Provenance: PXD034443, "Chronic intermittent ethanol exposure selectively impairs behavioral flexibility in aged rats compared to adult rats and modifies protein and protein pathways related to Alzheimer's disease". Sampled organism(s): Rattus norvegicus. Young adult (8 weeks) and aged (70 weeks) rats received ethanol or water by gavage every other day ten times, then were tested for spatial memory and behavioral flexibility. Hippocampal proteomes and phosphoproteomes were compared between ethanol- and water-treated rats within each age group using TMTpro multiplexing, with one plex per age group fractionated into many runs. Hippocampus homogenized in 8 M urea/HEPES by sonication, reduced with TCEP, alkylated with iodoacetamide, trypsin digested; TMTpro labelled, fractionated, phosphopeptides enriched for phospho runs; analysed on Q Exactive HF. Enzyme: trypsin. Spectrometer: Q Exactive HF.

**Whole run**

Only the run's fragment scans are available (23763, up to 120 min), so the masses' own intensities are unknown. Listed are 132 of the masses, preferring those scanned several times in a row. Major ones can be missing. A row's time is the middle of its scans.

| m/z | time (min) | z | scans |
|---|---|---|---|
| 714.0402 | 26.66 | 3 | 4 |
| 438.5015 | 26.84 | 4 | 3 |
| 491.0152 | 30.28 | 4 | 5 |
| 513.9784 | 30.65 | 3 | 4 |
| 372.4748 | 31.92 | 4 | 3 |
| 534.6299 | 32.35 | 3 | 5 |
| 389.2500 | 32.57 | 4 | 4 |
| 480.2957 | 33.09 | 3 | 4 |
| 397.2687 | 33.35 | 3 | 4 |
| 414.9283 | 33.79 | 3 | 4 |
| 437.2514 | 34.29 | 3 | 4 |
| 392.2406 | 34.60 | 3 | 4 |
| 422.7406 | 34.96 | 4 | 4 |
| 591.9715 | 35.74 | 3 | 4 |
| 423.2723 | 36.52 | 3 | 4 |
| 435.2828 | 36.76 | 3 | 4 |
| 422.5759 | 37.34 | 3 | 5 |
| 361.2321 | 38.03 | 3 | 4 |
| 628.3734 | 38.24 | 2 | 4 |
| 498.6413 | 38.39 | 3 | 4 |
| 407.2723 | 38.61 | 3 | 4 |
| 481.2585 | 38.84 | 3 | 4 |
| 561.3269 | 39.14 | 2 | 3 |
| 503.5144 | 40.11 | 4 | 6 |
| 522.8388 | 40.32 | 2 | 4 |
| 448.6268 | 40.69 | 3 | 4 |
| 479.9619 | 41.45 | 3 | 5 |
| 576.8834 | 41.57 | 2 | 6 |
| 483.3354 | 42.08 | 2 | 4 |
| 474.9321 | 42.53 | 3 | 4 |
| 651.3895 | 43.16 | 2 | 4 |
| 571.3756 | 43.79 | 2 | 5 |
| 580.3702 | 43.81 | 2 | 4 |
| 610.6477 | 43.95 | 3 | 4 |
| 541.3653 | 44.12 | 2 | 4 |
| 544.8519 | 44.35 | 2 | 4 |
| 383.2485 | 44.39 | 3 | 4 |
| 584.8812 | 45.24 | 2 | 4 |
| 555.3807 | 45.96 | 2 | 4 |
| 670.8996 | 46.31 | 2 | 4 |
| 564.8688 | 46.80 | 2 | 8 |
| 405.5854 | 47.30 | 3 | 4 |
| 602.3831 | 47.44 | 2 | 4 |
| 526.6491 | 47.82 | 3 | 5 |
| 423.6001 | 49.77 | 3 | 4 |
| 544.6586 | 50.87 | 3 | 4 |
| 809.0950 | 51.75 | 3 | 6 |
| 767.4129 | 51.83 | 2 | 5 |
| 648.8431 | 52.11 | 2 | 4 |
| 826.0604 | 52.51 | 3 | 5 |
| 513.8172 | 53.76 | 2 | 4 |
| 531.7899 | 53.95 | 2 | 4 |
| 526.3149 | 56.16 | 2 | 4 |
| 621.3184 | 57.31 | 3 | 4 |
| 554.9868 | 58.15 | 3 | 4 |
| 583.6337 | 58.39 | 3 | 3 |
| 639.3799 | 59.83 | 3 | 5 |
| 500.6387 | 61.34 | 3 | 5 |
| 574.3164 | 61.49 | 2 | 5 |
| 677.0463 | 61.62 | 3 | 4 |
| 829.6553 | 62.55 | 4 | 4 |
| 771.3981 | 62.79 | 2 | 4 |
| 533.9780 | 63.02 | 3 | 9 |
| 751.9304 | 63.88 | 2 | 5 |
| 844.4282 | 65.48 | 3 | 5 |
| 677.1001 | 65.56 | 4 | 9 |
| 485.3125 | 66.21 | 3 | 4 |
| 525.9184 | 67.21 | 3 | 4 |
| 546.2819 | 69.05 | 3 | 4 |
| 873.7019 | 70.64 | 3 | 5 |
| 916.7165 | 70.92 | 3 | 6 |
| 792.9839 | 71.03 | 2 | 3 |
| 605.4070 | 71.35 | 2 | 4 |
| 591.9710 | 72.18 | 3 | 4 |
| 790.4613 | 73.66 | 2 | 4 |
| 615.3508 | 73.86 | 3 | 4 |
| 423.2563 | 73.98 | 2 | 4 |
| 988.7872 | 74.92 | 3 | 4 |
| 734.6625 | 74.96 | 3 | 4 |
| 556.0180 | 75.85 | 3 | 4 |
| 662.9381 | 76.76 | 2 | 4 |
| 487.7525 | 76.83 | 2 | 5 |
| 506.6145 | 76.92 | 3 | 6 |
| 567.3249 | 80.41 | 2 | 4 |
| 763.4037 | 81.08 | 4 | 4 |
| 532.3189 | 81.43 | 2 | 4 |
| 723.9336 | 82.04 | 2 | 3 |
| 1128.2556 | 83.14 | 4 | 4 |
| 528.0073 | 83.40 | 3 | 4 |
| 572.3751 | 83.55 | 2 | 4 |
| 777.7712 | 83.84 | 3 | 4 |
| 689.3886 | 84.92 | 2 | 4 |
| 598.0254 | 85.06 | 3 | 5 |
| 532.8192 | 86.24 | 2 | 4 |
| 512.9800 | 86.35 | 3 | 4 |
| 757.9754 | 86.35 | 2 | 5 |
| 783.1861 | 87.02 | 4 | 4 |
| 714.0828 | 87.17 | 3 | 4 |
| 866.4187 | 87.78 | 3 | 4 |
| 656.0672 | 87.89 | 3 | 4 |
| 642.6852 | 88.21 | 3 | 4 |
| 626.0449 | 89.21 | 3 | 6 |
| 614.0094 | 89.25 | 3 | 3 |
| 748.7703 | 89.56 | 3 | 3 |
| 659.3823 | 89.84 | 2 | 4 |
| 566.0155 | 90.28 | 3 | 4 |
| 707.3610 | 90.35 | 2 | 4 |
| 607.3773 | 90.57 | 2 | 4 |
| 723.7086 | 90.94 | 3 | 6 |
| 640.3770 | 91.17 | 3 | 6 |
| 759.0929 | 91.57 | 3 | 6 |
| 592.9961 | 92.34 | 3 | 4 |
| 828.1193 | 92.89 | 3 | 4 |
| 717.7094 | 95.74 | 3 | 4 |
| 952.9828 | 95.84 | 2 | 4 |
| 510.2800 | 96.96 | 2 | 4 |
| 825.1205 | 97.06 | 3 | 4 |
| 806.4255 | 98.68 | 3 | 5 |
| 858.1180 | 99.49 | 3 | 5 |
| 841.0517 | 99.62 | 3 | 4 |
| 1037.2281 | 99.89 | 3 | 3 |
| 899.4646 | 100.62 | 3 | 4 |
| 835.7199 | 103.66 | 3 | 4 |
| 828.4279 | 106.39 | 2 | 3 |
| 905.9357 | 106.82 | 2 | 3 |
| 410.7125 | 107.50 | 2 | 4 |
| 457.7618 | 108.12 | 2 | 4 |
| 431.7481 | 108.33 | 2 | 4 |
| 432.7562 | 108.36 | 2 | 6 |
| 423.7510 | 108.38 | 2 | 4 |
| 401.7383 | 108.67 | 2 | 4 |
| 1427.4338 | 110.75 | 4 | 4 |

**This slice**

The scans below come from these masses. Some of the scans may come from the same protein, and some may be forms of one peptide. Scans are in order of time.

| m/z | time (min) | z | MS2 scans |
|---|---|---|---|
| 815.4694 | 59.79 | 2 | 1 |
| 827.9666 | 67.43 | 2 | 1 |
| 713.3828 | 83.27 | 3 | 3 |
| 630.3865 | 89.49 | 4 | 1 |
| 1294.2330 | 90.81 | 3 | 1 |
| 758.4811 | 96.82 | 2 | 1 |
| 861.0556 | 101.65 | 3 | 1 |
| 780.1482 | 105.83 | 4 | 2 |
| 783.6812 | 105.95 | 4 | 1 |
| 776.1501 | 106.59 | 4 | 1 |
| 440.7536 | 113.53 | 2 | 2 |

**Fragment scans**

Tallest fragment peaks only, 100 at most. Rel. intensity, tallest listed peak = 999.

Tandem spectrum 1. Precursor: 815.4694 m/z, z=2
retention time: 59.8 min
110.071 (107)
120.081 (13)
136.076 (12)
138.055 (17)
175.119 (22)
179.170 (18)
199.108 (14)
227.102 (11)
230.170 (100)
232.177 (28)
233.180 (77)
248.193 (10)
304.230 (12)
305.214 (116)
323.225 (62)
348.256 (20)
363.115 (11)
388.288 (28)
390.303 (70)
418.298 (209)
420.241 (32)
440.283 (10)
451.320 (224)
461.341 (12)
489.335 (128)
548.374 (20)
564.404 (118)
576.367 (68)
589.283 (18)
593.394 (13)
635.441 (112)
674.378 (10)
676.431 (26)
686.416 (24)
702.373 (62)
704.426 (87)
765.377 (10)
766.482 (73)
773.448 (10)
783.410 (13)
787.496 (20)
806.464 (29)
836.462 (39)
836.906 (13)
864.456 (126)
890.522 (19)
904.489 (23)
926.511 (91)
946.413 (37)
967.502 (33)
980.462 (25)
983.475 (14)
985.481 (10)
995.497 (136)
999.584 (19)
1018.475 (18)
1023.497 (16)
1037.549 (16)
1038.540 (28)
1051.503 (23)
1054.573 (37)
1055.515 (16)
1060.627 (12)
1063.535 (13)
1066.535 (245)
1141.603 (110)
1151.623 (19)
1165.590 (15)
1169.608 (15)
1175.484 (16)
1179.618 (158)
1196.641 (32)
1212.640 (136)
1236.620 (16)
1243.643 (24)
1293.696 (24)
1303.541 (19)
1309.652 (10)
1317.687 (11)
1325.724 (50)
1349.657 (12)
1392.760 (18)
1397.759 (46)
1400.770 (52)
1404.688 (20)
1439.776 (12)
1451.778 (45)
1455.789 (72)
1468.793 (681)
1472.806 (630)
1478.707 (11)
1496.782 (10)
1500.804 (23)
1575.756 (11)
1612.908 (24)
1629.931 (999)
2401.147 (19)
Call: (+304.21)-LASQC(+57.02)MALK(+304.21) [very high, 99%]
Protein: Zinc finger ZZ-type and EF-hand domain containing 1 (Zzef1, D3ZG78)
Explained peaks: 305.21 is tag ion; 363.12 is internal C(+57.02)MA; 390.30 is a1; 418.30 is b1; 451.32 is y1; 461.34 is a2; 489.34 is b2; 548.37 is a3; 564.40 is y2; 576.37 is b3; 635.44 is y3; 676.43 is a4; 686.42 is b4-H2O; 704.43 is b4; 766.48 is y4; 806.46 is prec-H2O²⁺; 836.46 is a5; 864.46 is b5; 926.51 is y5; 967.50 is a6; 995.50 is b6; 1037.55 is y6-NH3; 1038.54 is a7; 1054.57 is y6; 1066.54 is b7; 1141.60 is y7; 1151.62 is a8; 1179.62 is b8; 1212.64 is y8; 1629.93 is prec

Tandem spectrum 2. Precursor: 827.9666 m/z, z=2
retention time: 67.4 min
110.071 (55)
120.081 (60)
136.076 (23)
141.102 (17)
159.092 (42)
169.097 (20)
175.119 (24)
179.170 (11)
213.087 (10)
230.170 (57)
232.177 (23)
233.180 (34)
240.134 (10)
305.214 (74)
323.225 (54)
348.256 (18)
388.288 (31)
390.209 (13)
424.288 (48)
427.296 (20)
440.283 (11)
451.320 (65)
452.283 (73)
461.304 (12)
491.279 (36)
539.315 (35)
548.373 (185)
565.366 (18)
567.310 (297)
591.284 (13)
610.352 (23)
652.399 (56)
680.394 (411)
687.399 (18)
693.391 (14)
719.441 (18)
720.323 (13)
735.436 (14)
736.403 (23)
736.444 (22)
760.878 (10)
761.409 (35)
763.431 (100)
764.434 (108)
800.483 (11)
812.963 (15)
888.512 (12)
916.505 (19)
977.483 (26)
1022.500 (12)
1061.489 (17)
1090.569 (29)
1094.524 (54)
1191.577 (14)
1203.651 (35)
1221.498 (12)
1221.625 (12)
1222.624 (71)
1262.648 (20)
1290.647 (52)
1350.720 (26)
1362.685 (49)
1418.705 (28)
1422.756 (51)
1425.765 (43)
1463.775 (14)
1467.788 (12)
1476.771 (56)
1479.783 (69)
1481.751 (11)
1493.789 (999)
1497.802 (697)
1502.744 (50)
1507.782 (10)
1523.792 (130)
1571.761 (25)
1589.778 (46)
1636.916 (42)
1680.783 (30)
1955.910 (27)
Call: (+304.21)-FLLSESGSGK(+304.21) plus a sodium ion in place of a proton (+21.982 Da), site not determined [low, 40%]
Protein: a variant or close relative of Hexokinase-1 (Hk1, P05708), if the peptide is right
Explained peaks: 120.08 is immonium F; 305.21 is tag ion; 424.29 is a1; 451.32 is y1; 452.28 is b1; 565.37 is b2; 652.40 is y4; 888.51 is a5; 916.51 is b5; 977.48 is y7; 1090.57 is y8; 1203.65 is y9

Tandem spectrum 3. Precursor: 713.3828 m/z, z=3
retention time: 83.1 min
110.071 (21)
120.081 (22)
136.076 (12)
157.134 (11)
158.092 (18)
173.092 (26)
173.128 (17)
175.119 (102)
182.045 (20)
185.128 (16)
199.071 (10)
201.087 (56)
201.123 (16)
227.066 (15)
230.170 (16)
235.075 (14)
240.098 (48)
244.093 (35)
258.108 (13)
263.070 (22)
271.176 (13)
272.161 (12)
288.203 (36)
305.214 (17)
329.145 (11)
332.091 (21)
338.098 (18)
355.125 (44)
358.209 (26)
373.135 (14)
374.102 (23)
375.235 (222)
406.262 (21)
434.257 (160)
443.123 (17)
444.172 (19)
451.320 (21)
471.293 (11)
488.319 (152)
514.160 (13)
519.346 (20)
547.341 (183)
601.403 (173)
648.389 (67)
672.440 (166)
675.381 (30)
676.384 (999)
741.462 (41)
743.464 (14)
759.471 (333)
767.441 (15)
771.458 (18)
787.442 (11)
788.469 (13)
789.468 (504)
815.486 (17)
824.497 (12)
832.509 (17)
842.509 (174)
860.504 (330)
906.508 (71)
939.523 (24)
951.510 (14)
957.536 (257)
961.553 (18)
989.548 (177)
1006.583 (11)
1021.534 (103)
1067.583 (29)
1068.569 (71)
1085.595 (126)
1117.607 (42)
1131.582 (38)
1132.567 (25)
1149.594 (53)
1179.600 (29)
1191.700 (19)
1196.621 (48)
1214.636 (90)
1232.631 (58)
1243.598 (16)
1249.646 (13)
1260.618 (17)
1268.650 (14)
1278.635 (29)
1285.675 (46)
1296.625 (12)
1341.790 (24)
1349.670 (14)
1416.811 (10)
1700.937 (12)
Call: (+304.21)-EIEIAEQDM(+15.99)SALISLR [very high, 99%]
Protein: Adenosylhomocysteinase-like 1 (Ahcyl1, A0A8L2UQN5)
Explained peaks: 157.13 is internal IA-CO; 158.09 is y1-NH3; 173.09 is internal AE-CO; 173.13 is internal IS-CO; 175.12 is y1; 185.13 is internal IA; 201.09 is internal AE; 201.12 is internal IS; 235.08 is internal M(+15.99)S; 240.10 is internal EQ-H2O; 244.09 is internal QD; 258.11 is internal EQ; 263.07 is internal DM(+15.99); 271.18 is y2-NH3; 272.16 is internal SAL; 288.20 is y2; 305.21 is tag ion; 329.15 is internal AEQ; 355.13 is internal EQD-H2O; 358.21 is y3-NH3; 373.14 is internal EQD; 375.24 is y3; 406.26 is a1; 434.26 is b1; 444.17 is internal AEQD; 471.29 is y4-NH3; 488.32 is y4; 519.35 is a2; 547.34 is b2; 601.40 is y5; 648.39 is a3; 672.44 is y6; 676.38 is b3; 741.46 is y7-H2O; 759.47 is y7; 771.46 is b4-H2O; 789.47 is b4; 832.51 is a5; 842.51 is y8-CH4SO; 860.50 is b5; 906.51 is y8; 957.54 is y9-CH4SO; 961.55 is a6; 989.55 is b6; 1021.53 is y9; 1085.60 is y10-CH4SO; 1117.61 is b7; 1131.58 is y10-H2O; 1132.57 is y10-NH3; 1149.59 is y10; 1214.64 is y11-CH4SO; 1232.63 is b8; 1260.62 is y11-H2O; 1278.64 is y11; 1285.68 is y12-CH4SO; 1349.67 is y12

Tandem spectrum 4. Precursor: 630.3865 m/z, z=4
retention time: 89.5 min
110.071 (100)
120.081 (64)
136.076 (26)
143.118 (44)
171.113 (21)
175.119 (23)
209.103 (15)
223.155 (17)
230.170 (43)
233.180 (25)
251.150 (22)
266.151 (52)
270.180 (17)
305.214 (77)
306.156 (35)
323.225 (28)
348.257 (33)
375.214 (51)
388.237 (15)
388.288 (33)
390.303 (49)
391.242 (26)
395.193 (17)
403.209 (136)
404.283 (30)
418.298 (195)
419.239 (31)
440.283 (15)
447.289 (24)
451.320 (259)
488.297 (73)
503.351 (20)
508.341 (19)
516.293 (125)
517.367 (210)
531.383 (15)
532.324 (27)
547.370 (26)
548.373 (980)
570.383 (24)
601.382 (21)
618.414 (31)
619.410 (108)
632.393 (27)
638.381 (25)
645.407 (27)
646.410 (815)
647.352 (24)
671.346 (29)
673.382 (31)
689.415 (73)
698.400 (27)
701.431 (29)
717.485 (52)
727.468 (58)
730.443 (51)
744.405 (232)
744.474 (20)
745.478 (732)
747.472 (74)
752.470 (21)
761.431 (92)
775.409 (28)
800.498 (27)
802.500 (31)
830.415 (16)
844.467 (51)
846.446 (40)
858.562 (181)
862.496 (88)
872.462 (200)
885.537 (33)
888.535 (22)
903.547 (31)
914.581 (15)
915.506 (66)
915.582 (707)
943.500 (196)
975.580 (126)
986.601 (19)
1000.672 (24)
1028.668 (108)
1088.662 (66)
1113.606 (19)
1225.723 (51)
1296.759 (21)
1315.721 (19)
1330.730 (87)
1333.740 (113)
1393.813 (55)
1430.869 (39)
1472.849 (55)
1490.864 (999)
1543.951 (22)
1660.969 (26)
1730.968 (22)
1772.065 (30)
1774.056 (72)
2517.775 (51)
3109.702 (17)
Call: (+304.21)-IVEVLGIPPAHILDQAPK(+304.21) [very high, 99%]
Protein: Dual specificity tyrosine-phosphorylation-regulated kinase 1A (Dyrk1a, Q63470)
Explained peaks: 110.07 is immonium H; 143.12 is internal LG-CO; 171.11 is internal LG; 209.10 is internal AH; 223.16 is internal HI-CO; 251.15 is internal HI; 266.15 is internal PPA; 270.18 is internal VLG; 305.21 is tag ion; 306.16 is internal PAH; 390.30 is a1; 403.21 is internal PPAH; 418.30 is b1; 419.24 is internal PAHI; 451.32 is y1; 488.30 is y6²⁺; 516.29 is internal PPAHI; 517.37 is b2; 532.32 is internal PAHIL; 548.37 is y2; 618.41 is a3; 619.41 is y3; 646.41 is b3; 647.35 is internal PAHILD; 717.49 is a4; 727.47 is b4-H2O; 730.44 is y4-NH3; 745.48 is b4; 747.47 is y4; 858.56 is b5; 862.50 is y5; 915.58 is b6; 975.58 is y6; 1000.67 is a7; 1028.67 is b7; 1088.66 is y7; 1225.72 is y8; 1296.76 is y9; 1393.81 is y10; 1430.87 is b11; 1472.85 is y11-H2O; 1490.86 is y11; 1543.95 is b12; 1660.97 is y13; 1772.07 is b14; 1774.06 is y14

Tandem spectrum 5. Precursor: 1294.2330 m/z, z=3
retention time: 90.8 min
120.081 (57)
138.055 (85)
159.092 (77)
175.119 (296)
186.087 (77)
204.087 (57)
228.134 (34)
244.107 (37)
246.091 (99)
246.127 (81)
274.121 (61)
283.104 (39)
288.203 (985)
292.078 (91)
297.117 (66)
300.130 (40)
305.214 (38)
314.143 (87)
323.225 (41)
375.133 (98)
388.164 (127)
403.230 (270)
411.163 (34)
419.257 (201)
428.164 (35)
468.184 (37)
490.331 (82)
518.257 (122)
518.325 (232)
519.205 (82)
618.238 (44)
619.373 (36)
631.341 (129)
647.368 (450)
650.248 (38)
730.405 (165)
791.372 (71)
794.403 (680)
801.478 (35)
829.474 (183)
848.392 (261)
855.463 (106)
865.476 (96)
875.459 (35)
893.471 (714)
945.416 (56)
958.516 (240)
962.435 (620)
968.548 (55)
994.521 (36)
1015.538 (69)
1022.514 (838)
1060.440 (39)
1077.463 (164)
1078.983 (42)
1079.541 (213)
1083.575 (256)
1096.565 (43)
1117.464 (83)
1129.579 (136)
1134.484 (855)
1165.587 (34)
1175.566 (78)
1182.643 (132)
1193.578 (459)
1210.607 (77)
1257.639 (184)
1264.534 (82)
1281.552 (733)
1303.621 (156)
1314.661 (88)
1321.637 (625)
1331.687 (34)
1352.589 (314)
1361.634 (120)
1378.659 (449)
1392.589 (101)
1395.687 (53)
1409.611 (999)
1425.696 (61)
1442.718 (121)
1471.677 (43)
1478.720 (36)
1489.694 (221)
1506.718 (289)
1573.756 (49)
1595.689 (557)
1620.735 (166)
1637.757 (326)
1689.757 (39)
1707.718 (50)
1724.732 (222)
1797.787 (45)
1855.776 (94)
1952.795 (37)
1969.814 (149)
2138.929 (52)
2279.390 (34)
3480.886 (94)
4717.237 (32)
Call: (+304.21)-NVEM(+15.99)VEGNQGQMC(+57.02)INMEWGAFGDNGC(+57.02)LDDIR isolated at M+1 [very high, 99%]
Protein: Hexokinase-1 (Hk1, P05708)
Explained peaks: 120.08 is immonium F; 159.09 is immonium W; 175.12 is y1; 186.09 is internal QG; 228.13 is internal IN; 244.11 is internal WG; 246.09 is internal NM; 246.13 is internal C(+57.02)I-CO; 274.12 is internal C(+57.02)I; 288.20 is y2; 292.08 is internal MC(+57.02); 300.13 is internal GNQ; 305.21 is tag ion; 314.14 is internal QGQ; 375.13 is internal NME; 388.16 is internal C(+57.02)IN; 403.23 is y3; 419.26 is b1; 490.33 is a2; 518.26 is y4; 518.33 is b2; 519.21 is internal MC(+57.02)IN; 619.37 is a3; 631.34 is y5; 647.37 is b3; 730.41 is b4-CH4SO; 791.37 is y6; 794.40 is b4; 829.47 is b5-CH4SO; 848.39 is y7; 865.48 is a5; 875.46 is b5-H2O; 893.47 is b5; 945.42 is y8-NH3; 958.52 is b6-CH4SO; 962.44 is y8; 994.52 is a6; 1015.54 is b7-CH4SO; 1022.51 is b6; 1060.44 is y9-NH3; 1077.46 is y9; 1079.54 is b7; 1117.46 is y10-NH3; 1129.58 is b8-CH4SO; 1134.48 is y10; 1165.59 is a8; 1175.57 is b8-H2O; 1193.58 is b8; 1257.64 is b9-CH4SO; 1264.53 is y11-NH3; 1281.55 is y11; 1303.62 is b9-H2O; 1314.66 is b10-CH4SO; 1321.64 is b9; 1352.59 is y12; 1361.63 is b10-NH3; 1378.66 is b10; 1392.59 is y13-NH3; 1409.61 is y13; 1442.72 is b11-CH4SO; 1478.72 is a11; 1489.69 is b11-NH3; 1506.72 is b11; 1573.76 is b12-CH4SO; 1595.69 is y14; 1620.74 is b12-NH3; 1637.76 is b12; 1707.72 is y15-NH3; 1724.73 is y15; 1797.79 is b13; 1855.78 is y16; 1952.80 is y17-NH3; 1969.81 is y17; 2138.93 is b16-NH3

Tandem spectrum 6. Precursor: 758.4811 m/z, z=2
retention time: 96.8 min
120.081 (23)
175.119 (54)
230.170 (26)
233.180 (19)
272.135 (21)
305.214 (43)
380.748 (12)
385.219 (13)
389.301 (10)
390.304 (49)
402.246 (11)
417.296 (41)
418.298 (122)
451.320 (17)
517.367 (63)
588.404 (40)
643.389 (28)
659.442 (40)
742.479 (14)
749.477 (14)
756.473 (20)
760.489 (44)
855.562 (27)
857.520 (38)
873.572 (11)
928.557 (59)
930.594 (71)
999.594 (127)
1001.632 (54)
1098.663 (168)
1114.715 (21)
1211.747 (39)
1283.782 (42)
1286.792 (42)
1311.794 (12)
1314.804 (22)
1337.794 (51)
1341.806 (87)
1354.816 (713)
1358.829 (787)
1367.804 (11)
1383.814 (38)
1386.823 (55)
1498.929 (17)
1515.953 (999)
Call: (+304.21)-LVAATLGAILNR [very high, 99%]
Protein: Hexokinase-1 (Hk1, P05708)
Explained peaks: 175.12 is y1; 272.14 is y2-NH3; 305.21 is tag ion; 385.22 is y3-NH3; 390.30 is a1; 402.25 is y3; 418.30 is b1; 517.37 is b2; 588.40 is b3; 643.39 is y6; 659.44 is b4; 742.48 is b5-H2O; 749.48 is prec-H2O²⁺; 756.47 is y7; 760.49 is b5; 855.56 is b6-H2O; 857.52 is y8; 873.57 is b6; 928.56 is y9; 930.59 is b7; 999.59 is y10; 1001.63 is b8; 1098.66 is y11; 1114.72 is b9; 1515.95 is prec

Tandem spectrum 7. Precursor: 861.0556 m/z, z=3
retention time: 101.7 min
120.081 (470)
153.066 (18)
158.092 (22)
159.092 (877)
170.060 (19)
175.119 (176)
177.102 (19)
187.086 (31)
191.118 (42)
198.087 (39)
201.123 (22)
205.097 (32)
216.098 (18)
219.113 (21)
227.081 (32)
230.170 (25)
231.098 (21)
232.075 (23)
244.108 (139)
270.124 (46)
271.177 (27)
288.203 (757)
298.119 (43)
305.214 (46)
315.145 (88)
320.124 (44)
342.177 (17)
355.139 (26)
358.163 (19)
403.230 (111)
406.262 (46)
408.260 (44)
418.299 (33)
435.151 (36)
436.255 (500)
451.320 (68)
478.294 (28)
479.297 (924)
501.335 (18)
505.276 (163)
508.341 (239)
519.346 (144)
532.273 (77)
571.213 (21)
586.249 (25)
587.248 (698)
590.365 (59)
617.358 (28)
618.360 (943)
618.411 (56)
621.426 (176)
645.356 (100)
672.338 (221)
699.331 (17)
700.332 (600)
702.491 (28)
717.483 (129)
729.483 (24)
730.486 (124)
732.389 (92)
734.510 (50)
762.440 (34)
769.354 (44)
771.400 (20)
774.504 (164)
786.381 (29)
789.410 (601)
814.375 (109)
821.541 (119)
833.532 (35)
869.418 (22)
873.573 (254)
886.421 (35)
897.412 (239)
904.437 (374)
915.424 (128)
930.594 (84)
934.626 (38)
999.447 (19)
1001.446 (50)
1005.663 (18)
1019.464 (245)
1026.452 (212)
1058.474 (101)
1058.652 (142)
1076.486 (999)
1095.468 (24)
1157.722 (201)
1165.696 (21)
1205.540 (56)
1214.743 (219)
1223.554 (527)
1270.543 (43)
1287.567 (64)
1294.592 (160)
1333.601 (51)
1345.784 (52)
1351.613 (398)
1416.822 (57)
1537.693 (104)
Call: (+304.21)-MC(+47.98)INTEWGAFGDDGSLEDIR [high, 90%]
Protein: Hexokinase-1 (Hk1, P05708)
Explained peaks: 120.08 is immonium F; 158.09 is y1-NH3; 159.09 is immonium W; 175.12 is y1; 177.10 is internal FG-CO; 191.12 is internal AF-CO; 198.09 is internal NT-H2O; 201.12 is internal SL; 205.10 is internal FG; 216.10 is internal NT; 219.11 is internal AF; 231.10 is internal TE; 244.11 is internal WG; 271.18 is y2-NH3; 288.20 is y2; 305.21 is tag ion; 315.15 is internal WGA; 320.12 is internal FGD; 358.16 is internal LED; 403.23 is y3; 408.26 is a1; 435.15 is internal FGDD; 436.26 is b1; 532.27 is y4; 587.25 is b2; 645.36 is y5; 672.34 is a3; 700.33 is b3; 732.39 is y6; 769.35 is y14²⁺; 771.40 is y7-H2O; 786.38 is a4; 789.41 is y7; 814.38 is b4; 886.42 is y8-H2O; 897.41 is b5-H2O; 904.44 is y8; 915.42 is b5; 1001.45 is y9-H2O; 1019.46 is y9; 1026.45 is b6-H2O; 1058.47 is y10-H2O; 1076.49 is y10; 1205.54 is y11-H2O; 1223.55 is y11; 1270.54 is b8-NH3; 1287.57 is b8; 1294.59 is y12; 1333.60 is y13-H2O; 1351.61 is y13; 1537.69 is y14

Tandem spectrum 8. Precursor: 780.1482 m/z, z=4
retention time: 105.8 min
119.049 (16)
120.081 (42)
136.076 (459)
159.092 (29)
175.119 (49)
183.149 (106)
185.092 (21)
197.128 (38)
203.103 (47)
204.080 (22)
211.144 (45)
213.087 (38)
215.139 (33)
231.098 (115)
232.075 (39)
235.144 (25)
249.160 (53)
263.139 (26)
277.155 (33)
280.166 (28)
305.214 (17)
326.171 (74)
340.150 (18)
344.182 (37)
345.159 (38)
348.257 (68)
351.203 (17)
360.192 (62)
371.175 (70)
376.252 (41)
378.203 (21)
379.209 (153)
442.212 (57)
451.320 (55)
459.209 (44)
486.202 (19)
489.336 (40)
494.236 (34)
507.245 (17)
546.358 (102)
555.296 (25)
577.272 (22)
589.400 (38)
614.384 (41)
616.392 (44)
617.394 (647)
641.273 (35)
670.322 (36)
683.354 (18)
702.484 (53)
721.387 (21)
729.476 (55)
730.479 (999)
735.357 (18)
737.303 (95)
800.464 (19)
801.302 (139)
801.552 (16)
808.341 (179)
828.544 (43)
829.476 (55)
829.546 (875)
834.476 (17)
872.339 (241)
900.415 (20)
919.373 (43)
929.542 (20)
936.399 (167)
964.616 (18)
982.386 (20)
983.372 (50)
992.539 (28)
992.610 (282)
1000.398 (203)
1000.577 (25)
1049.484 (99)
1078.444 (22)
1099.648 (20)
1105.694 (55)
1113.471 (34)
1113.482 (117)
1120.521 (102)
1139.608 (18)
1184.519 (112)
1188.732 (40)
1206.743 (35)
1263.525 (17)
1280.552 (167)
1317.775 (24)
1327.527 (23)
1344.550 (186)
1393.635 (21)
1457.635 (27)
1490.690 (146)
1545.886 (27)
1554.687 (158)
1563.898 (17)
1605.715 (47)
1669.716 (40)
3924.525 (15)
Call: (+304.21)-ALGAIVYITEIDPIC(+57.02)ALQAC(+57.02)M(+15.99)DGFR [very high, 99%]
Protein: Adenosylhomocysteinase-like 1 (Ahcyl1, A0A8L2UQN5)
Explained peaks: 120.08 is immonium F; 136.08 is immonium Y; 175.12 is y1; 183.15 is internal PI-CO; 185.09 is internal DP-CO; 197.13 is internal IT-H2O; 203.10 is internal TE-CO; 204.08 is internal C(+57.02)A-CO; 211.14 is internal PI; 213.09 is internal DP; 215.14 is internal IT; 231.10 is internal TE; 232.08 is internal C(+57.02)A; 235.14 is internal VY-CO; 249.16 is internal YI-CO; 263.14 is internal VY; 277.16 is internal YI; 305.21 is tag ion; 326.17 is internal IDP; 344.18 is internal ITE; 345.16 is internal IC(+57.02)A; 348.26 is a1; 360.19 is internal YIT-H2O; 371.18 is internal PIC(+57.02); 376.25 is b1; 378.20 is internal YIT; 379.21 is y3; 442.21 is internal PIC(+57.02)A; 459.21 is internal TEID; 486.20 is internal DPIC(+57.02); 489.34 is b2; 494.24 is y4; 507.25 is internal YITE; 546.36 is b3; 555.30 is internal PIC(+57.02)AL; 577.27 is y5-CH4SO; 589.40 is a4; 617.39 is b4; 641.27 is y5; 683.35 is internal PIC(+57.02)ALQ; 702.48 is a5; 730.48 is b5; 737.30 is y6-CH4SO; 801.30 is y6; 801.55 is a6; 808.34 is y7-CH4SO; 829.55 is b6; 872.34 is y7; 936.40 is y8-CH4SO; 964.62 is a7; 982.39 is y8-H2O; 983.37 is y8-NH3; 992.61 is b7; 1000.40 is y8; 1049.48 is y9-CH4SO; 1105.69 is b8; 1113.48 is y9; 1120.52 is y10-CH4SO; 1184.52 is y10; 1188.73 is b9-H2O; 1206.74 is b9; 1280.55 is y11-CH4SO; 1317.78 is b10-H2O; 1327.53 is y11-NH3; 1344.55 is y11; 1393.64 is y12-CH4SO; 1457.64 is y12; 1490.69 is y13-CH4SO; 1545.89 is b12-H2O; 1554.69 is y13; 1563.90 is b12; 1605.72 is y14-CH4SO; 1669.72 is y14

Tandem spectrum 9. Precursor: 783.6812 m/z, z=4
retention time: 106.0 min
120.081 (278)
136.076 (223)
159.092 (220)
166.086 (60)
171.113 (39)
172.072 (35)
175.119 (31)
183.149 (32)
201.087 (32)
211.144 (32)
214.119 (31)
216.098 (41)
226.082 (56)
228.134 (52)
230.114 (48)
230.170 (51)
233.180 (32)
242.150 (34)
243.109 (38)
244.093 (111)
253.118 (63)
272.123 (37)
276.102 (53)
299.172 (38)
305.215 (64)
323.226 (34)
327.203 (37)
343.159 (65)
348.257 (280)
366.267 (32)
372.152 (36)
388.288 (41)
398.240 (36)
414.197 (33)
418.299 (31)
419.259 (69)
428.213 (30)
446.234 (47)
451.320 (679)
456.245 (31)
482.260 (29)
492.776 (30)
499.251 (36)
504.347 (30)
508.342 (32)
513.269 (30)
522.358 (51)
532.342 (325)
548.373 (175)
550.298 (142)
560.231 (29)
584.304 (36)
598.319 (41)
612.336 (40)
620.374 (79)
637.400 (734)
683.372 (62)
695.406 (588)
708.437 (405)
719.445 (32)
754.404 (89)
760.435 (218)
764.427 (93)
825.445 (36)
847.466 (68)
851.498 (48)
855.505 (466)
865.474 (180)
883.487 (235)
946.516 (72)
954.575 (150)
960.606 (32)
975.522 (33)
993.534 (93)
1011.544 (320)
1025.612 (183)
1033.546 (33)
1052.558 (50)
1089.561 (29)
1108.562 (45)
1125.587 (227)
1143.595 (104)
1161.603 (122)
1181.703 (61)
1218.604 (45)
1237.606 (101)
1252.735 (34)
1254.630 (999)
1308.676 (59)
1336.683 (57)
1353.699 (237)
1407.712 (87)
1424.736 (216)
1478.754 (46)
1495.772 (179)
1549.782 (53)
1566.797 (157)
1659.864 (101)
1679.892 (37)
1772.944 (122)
Call: (+304.21)-NIYSTQNEVAAALAEAGVAVFAWK(+304.21) [very high, 99%]
Protein: Adenosylhomocysteinase-like 1 (Ahcyl1, A0A8L2UQN5)
Explained peaks: 120.08 is immonium F; 136.08 is immonium Y; 159.09 is immonium W; 171.11 is internal VA; 201.09 is internal AE; 214.12 is internal AAA; 216.10 is internal NE-CO; 226.08 is internal NE-H2O; 228.13 is internal AGV; 230.11 is internal TQ; 242.15 is internal VAA; 243.11 is internal QN; 244.09 is internal NE; 272.12 is internal AEA; 299.17 is internal AGVA; 305.22 is tag ion; 327.20 is internal AAAL; 343.16 is internal NEV; 372.15 is internal QNE; 414.20 is internal NEVA; 419.26 is b1; 451.32 is y1; 504.35 is a2; 532.34 is b2; 620.37 is y2-NH3; 637.40 is y2; 695.41 is b3; 708.44 is y3; 764.43 is b4-H2O; 855.51 is y4; 865.47 is b5-H2O; 883.49 is b5; 954.58 is y5; 993.53 is b6-H2O; 1011.54 is b6; 1025.61 is y6; 1108.56 is b7-NH3; 1125.59 is b7; 1181.70 is y8; 1237.61 is b8-NH3; 1252.74 is y9; 1254.63 is b8; 1336.68 is b9-NH3; 1353.70 is b9; 1407.71 is b10-NH3; 1424.74 is b10; 1478.75 is b11-NH3; 1495.77 is b11; 1549.78 is b12-NH3; 1566.80 is b12; 1679.89 is b13

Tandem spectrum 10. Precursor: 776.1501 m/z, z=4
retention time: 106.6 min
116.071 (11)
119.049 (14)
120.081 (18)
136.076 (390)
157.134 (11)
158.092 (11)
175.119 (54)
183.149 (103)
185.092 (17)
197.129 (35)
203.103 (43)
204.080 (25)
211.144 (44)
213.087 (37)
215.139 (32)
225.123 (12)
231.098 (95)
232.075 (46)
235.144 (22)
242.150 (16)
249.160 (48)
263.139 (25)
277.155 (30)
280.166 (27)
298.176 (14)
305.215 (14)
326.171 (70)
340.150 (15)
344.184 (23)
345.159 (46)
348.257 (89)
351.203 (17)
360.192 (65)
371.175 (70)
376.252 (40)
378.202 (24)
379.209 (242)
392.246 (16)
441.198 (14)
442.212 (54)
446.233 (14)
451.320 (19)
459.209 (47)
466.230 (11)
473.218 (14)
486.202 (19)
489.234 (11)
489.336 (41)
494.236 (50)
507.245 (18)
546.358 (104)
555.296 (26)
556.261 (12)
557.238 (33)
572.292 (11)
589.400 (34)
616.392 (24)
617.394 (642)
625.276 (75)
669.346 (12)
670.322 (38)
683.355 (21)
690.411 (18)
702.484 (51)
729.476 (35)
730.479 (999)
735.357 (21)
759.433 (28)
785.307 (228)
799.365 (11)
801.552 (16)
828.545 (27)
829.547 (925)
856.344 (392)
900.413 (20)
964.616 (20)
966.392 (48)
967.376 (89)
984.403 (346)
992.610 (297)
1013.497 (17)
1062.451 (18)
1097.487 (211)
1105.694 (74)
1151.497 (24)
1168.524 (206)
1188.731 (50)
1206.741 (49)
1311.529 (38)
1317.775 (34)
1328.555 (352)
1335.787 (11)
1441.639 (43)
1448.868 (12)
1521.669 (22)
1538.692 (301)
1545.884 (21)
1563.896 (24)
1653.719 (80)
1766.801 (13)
Against scan 8, the neutral mass is about 15.99 Da lighter. Recurring here: scan 8's b6, b7, b8, b9, b12, y1, y3 and y4. Moved by the same mass: scan 8's y5 to 625.28, y6 to 785.31, y7 to 856.34, y8 to 984.40, y9 to 1097.49.
Call: (+304.21)-ALGAIVYITEIDPIC(+57.02)ALQAC(+57.02)MDGFR [very high, 99%]
Protein: Adenosylhomocysteinase-like 1 (Ahcyl1, A0A8L2UQN5)
Explained peaks: 120.08 is immonium F; 136.08 is immonium Y; 158.09 is y1-NH3; 175.12 is y1; 183.15 is internal PI-CO; 185.09 is internal DP-CO; 197.13 is internal IT-H2O; 203.10 is internal TE-CO; 204.08 is internal C(+57.02)A-CO; 211.14 is internal PI; 213.09 is internal DP; 215.14 is internal IT; 231.10 is internal TE; 232.08 is internal C(+57.02)A; 235.14 is internal VY-CO; 242.15 is internal LQ; 249.16 is internal YI-CO; 263.14 is internal VY; 277.16 is internal YI; 305.22 is tag ion; 326.17 is internal IDP; 344.18 is internal ITE; 345.16 is internal IC(+57.02)A; 348.26 is a1; 360.19 is internal YIT-H2O; 371.18 is internal PIC(+57.02); 376.25 is b1; 378.20 is internal YIT; 379.21 is y3; 442.21 is internal PIC(+57.02)A; 459.21 is internal TEID; 473.22 is internal C(+57.02)ALQ; 486.20 is internal DPIC(+57.02); 489.34 is b2; 494.24 is y4; 507.25 is internal YITE; 546.36 is b3; 555.30 is internal PIC(+57.02)AL; 589.40 is a4; 617.39 is b4; 625.28 is y5; 683.36 is internal PIC(+57.02)ALQ; 702.48 is a5; 730.48 is b5; 785.31 is y6; 801.55 is a6; 829.55 is b6; 856.34 is y7; 964.62 is a7; 966.39 is y8-H2O; 967.38 is y8-NH3; 984.40 is y8; 992.61 is b7; 1097.49 is y9; 1105.69 is b8; 1151.50 is y10-NH3; 1168.52 is y10; 1188.73 is b9-H2O; 1206.74 is b9; 1311.53 is y11-NH3; 1317.78 is b10-H2O; 1328.56 is y11; 1335.79 is b10; 1441.64 is y12; 1448.87 is b11; 1521.67 is y13-NH3; 1538.69 is y13; 1545.88 is b12-H2O; 1563.90 is b12; 1653.72 is y14; 1766.80 is y15

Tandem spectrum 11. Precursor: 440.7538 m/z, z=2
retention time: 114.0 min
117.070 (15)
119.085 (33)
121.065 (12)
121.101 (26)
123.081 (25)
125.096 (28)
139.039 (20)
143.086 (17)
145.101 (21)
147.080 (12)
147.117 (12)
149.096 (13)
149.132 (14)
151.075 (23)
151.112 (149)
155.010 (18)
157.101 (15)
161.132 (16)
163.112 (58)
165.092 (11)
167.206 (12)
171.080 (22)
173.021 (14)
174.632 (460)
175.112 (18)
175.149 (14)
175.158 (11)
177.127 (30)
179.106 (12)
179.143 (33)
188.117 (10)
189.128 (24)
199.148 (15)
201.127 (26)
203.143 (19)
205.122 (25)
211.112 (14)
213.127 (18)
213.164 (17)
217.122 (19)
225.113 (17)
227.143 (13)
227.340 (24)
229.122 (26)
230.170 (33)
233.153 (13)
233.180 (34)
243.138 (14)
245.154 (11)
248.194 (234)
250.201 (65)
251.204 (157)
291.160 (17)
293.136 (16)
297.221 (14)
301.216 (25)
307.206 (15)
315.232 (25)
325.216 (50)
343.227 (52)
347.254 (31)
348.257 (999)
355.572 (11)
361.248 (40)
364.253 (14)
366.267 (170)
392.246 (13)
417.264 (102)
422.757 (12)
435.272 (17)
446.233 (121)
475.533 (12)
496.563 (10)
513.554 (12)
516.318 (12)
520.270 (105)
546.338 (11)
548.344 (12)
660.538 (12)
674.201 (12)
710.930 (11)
Call: unknown

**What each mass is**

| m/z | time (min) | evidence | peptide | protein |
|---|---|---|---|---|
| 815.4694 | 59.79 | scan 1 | (+304.21)-LASQC(+57.02)MALK(+304.21) | Zzef1 |
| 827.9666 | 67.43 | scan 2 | (+304.21)-FLLSESGSGK(+304.21) plus a sodium ion in place of a proton (+21.982 Da), site not determined (only a guess) | a variant or close relative of Hk1, if the peptide is right |
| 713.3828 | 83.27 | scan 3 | (+304.21)-EIEIAEQDM(+15.99)SALISLR | Ahcyl1 |
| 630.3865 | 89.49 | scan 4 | (+304.21)-IVEVLGIPPAHILDQAPK(+304.21) | Dyrk1a |
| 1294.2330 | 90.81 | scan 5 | (+304.21)-NVEM(+15.99)VEGNQGQMC(+57.02)INMEWGAFGDNGC(+57.02)LDDIR isolated at M+1 | Hk1 |
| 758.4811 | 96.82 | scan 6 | (+304.21)-LVAATLGAILNR | Hk1 |
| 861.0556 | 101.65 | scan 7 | (+304.21)-MC(+47.98)INTEWGAFGDDGSLEDIR | Hk1 |
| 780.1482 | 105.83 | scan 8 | (+304.21)-ALGAIVYITEIDPIC(+57.02)ALQAC(+57.02)M(+15.99)DGFR | Ahcyl1 |
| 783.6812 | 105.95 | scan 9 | (+304.21)-NIYSTQNEVAAALAEAGVAVFAWK(+304.21) | Ahcyl1 |
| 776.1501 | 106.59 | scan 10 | (+304.21)-ALGAIVYITEIDPIC(+57.02)ALQAC(+57.02)MDGFR | Ahcyl1 |
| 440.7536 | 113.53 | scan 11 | no label | - |

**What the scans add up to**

- Scans 3, 8, 9 and 10: 3 peptides of Adenosylhomocysteinase-like 1 (Ahcyl1, A0A8L2UQN5). These scans cover residues 119-134, 178-201 and 332-356 of its 530 residues.
- Scans 5, 6 and 7: 3 peptides of Hexokinase-1 (Hk1, P05708). These scans cover residues 255-274, 385-396 and 692-722 of its 918 residues. Scan 2 may belong here too.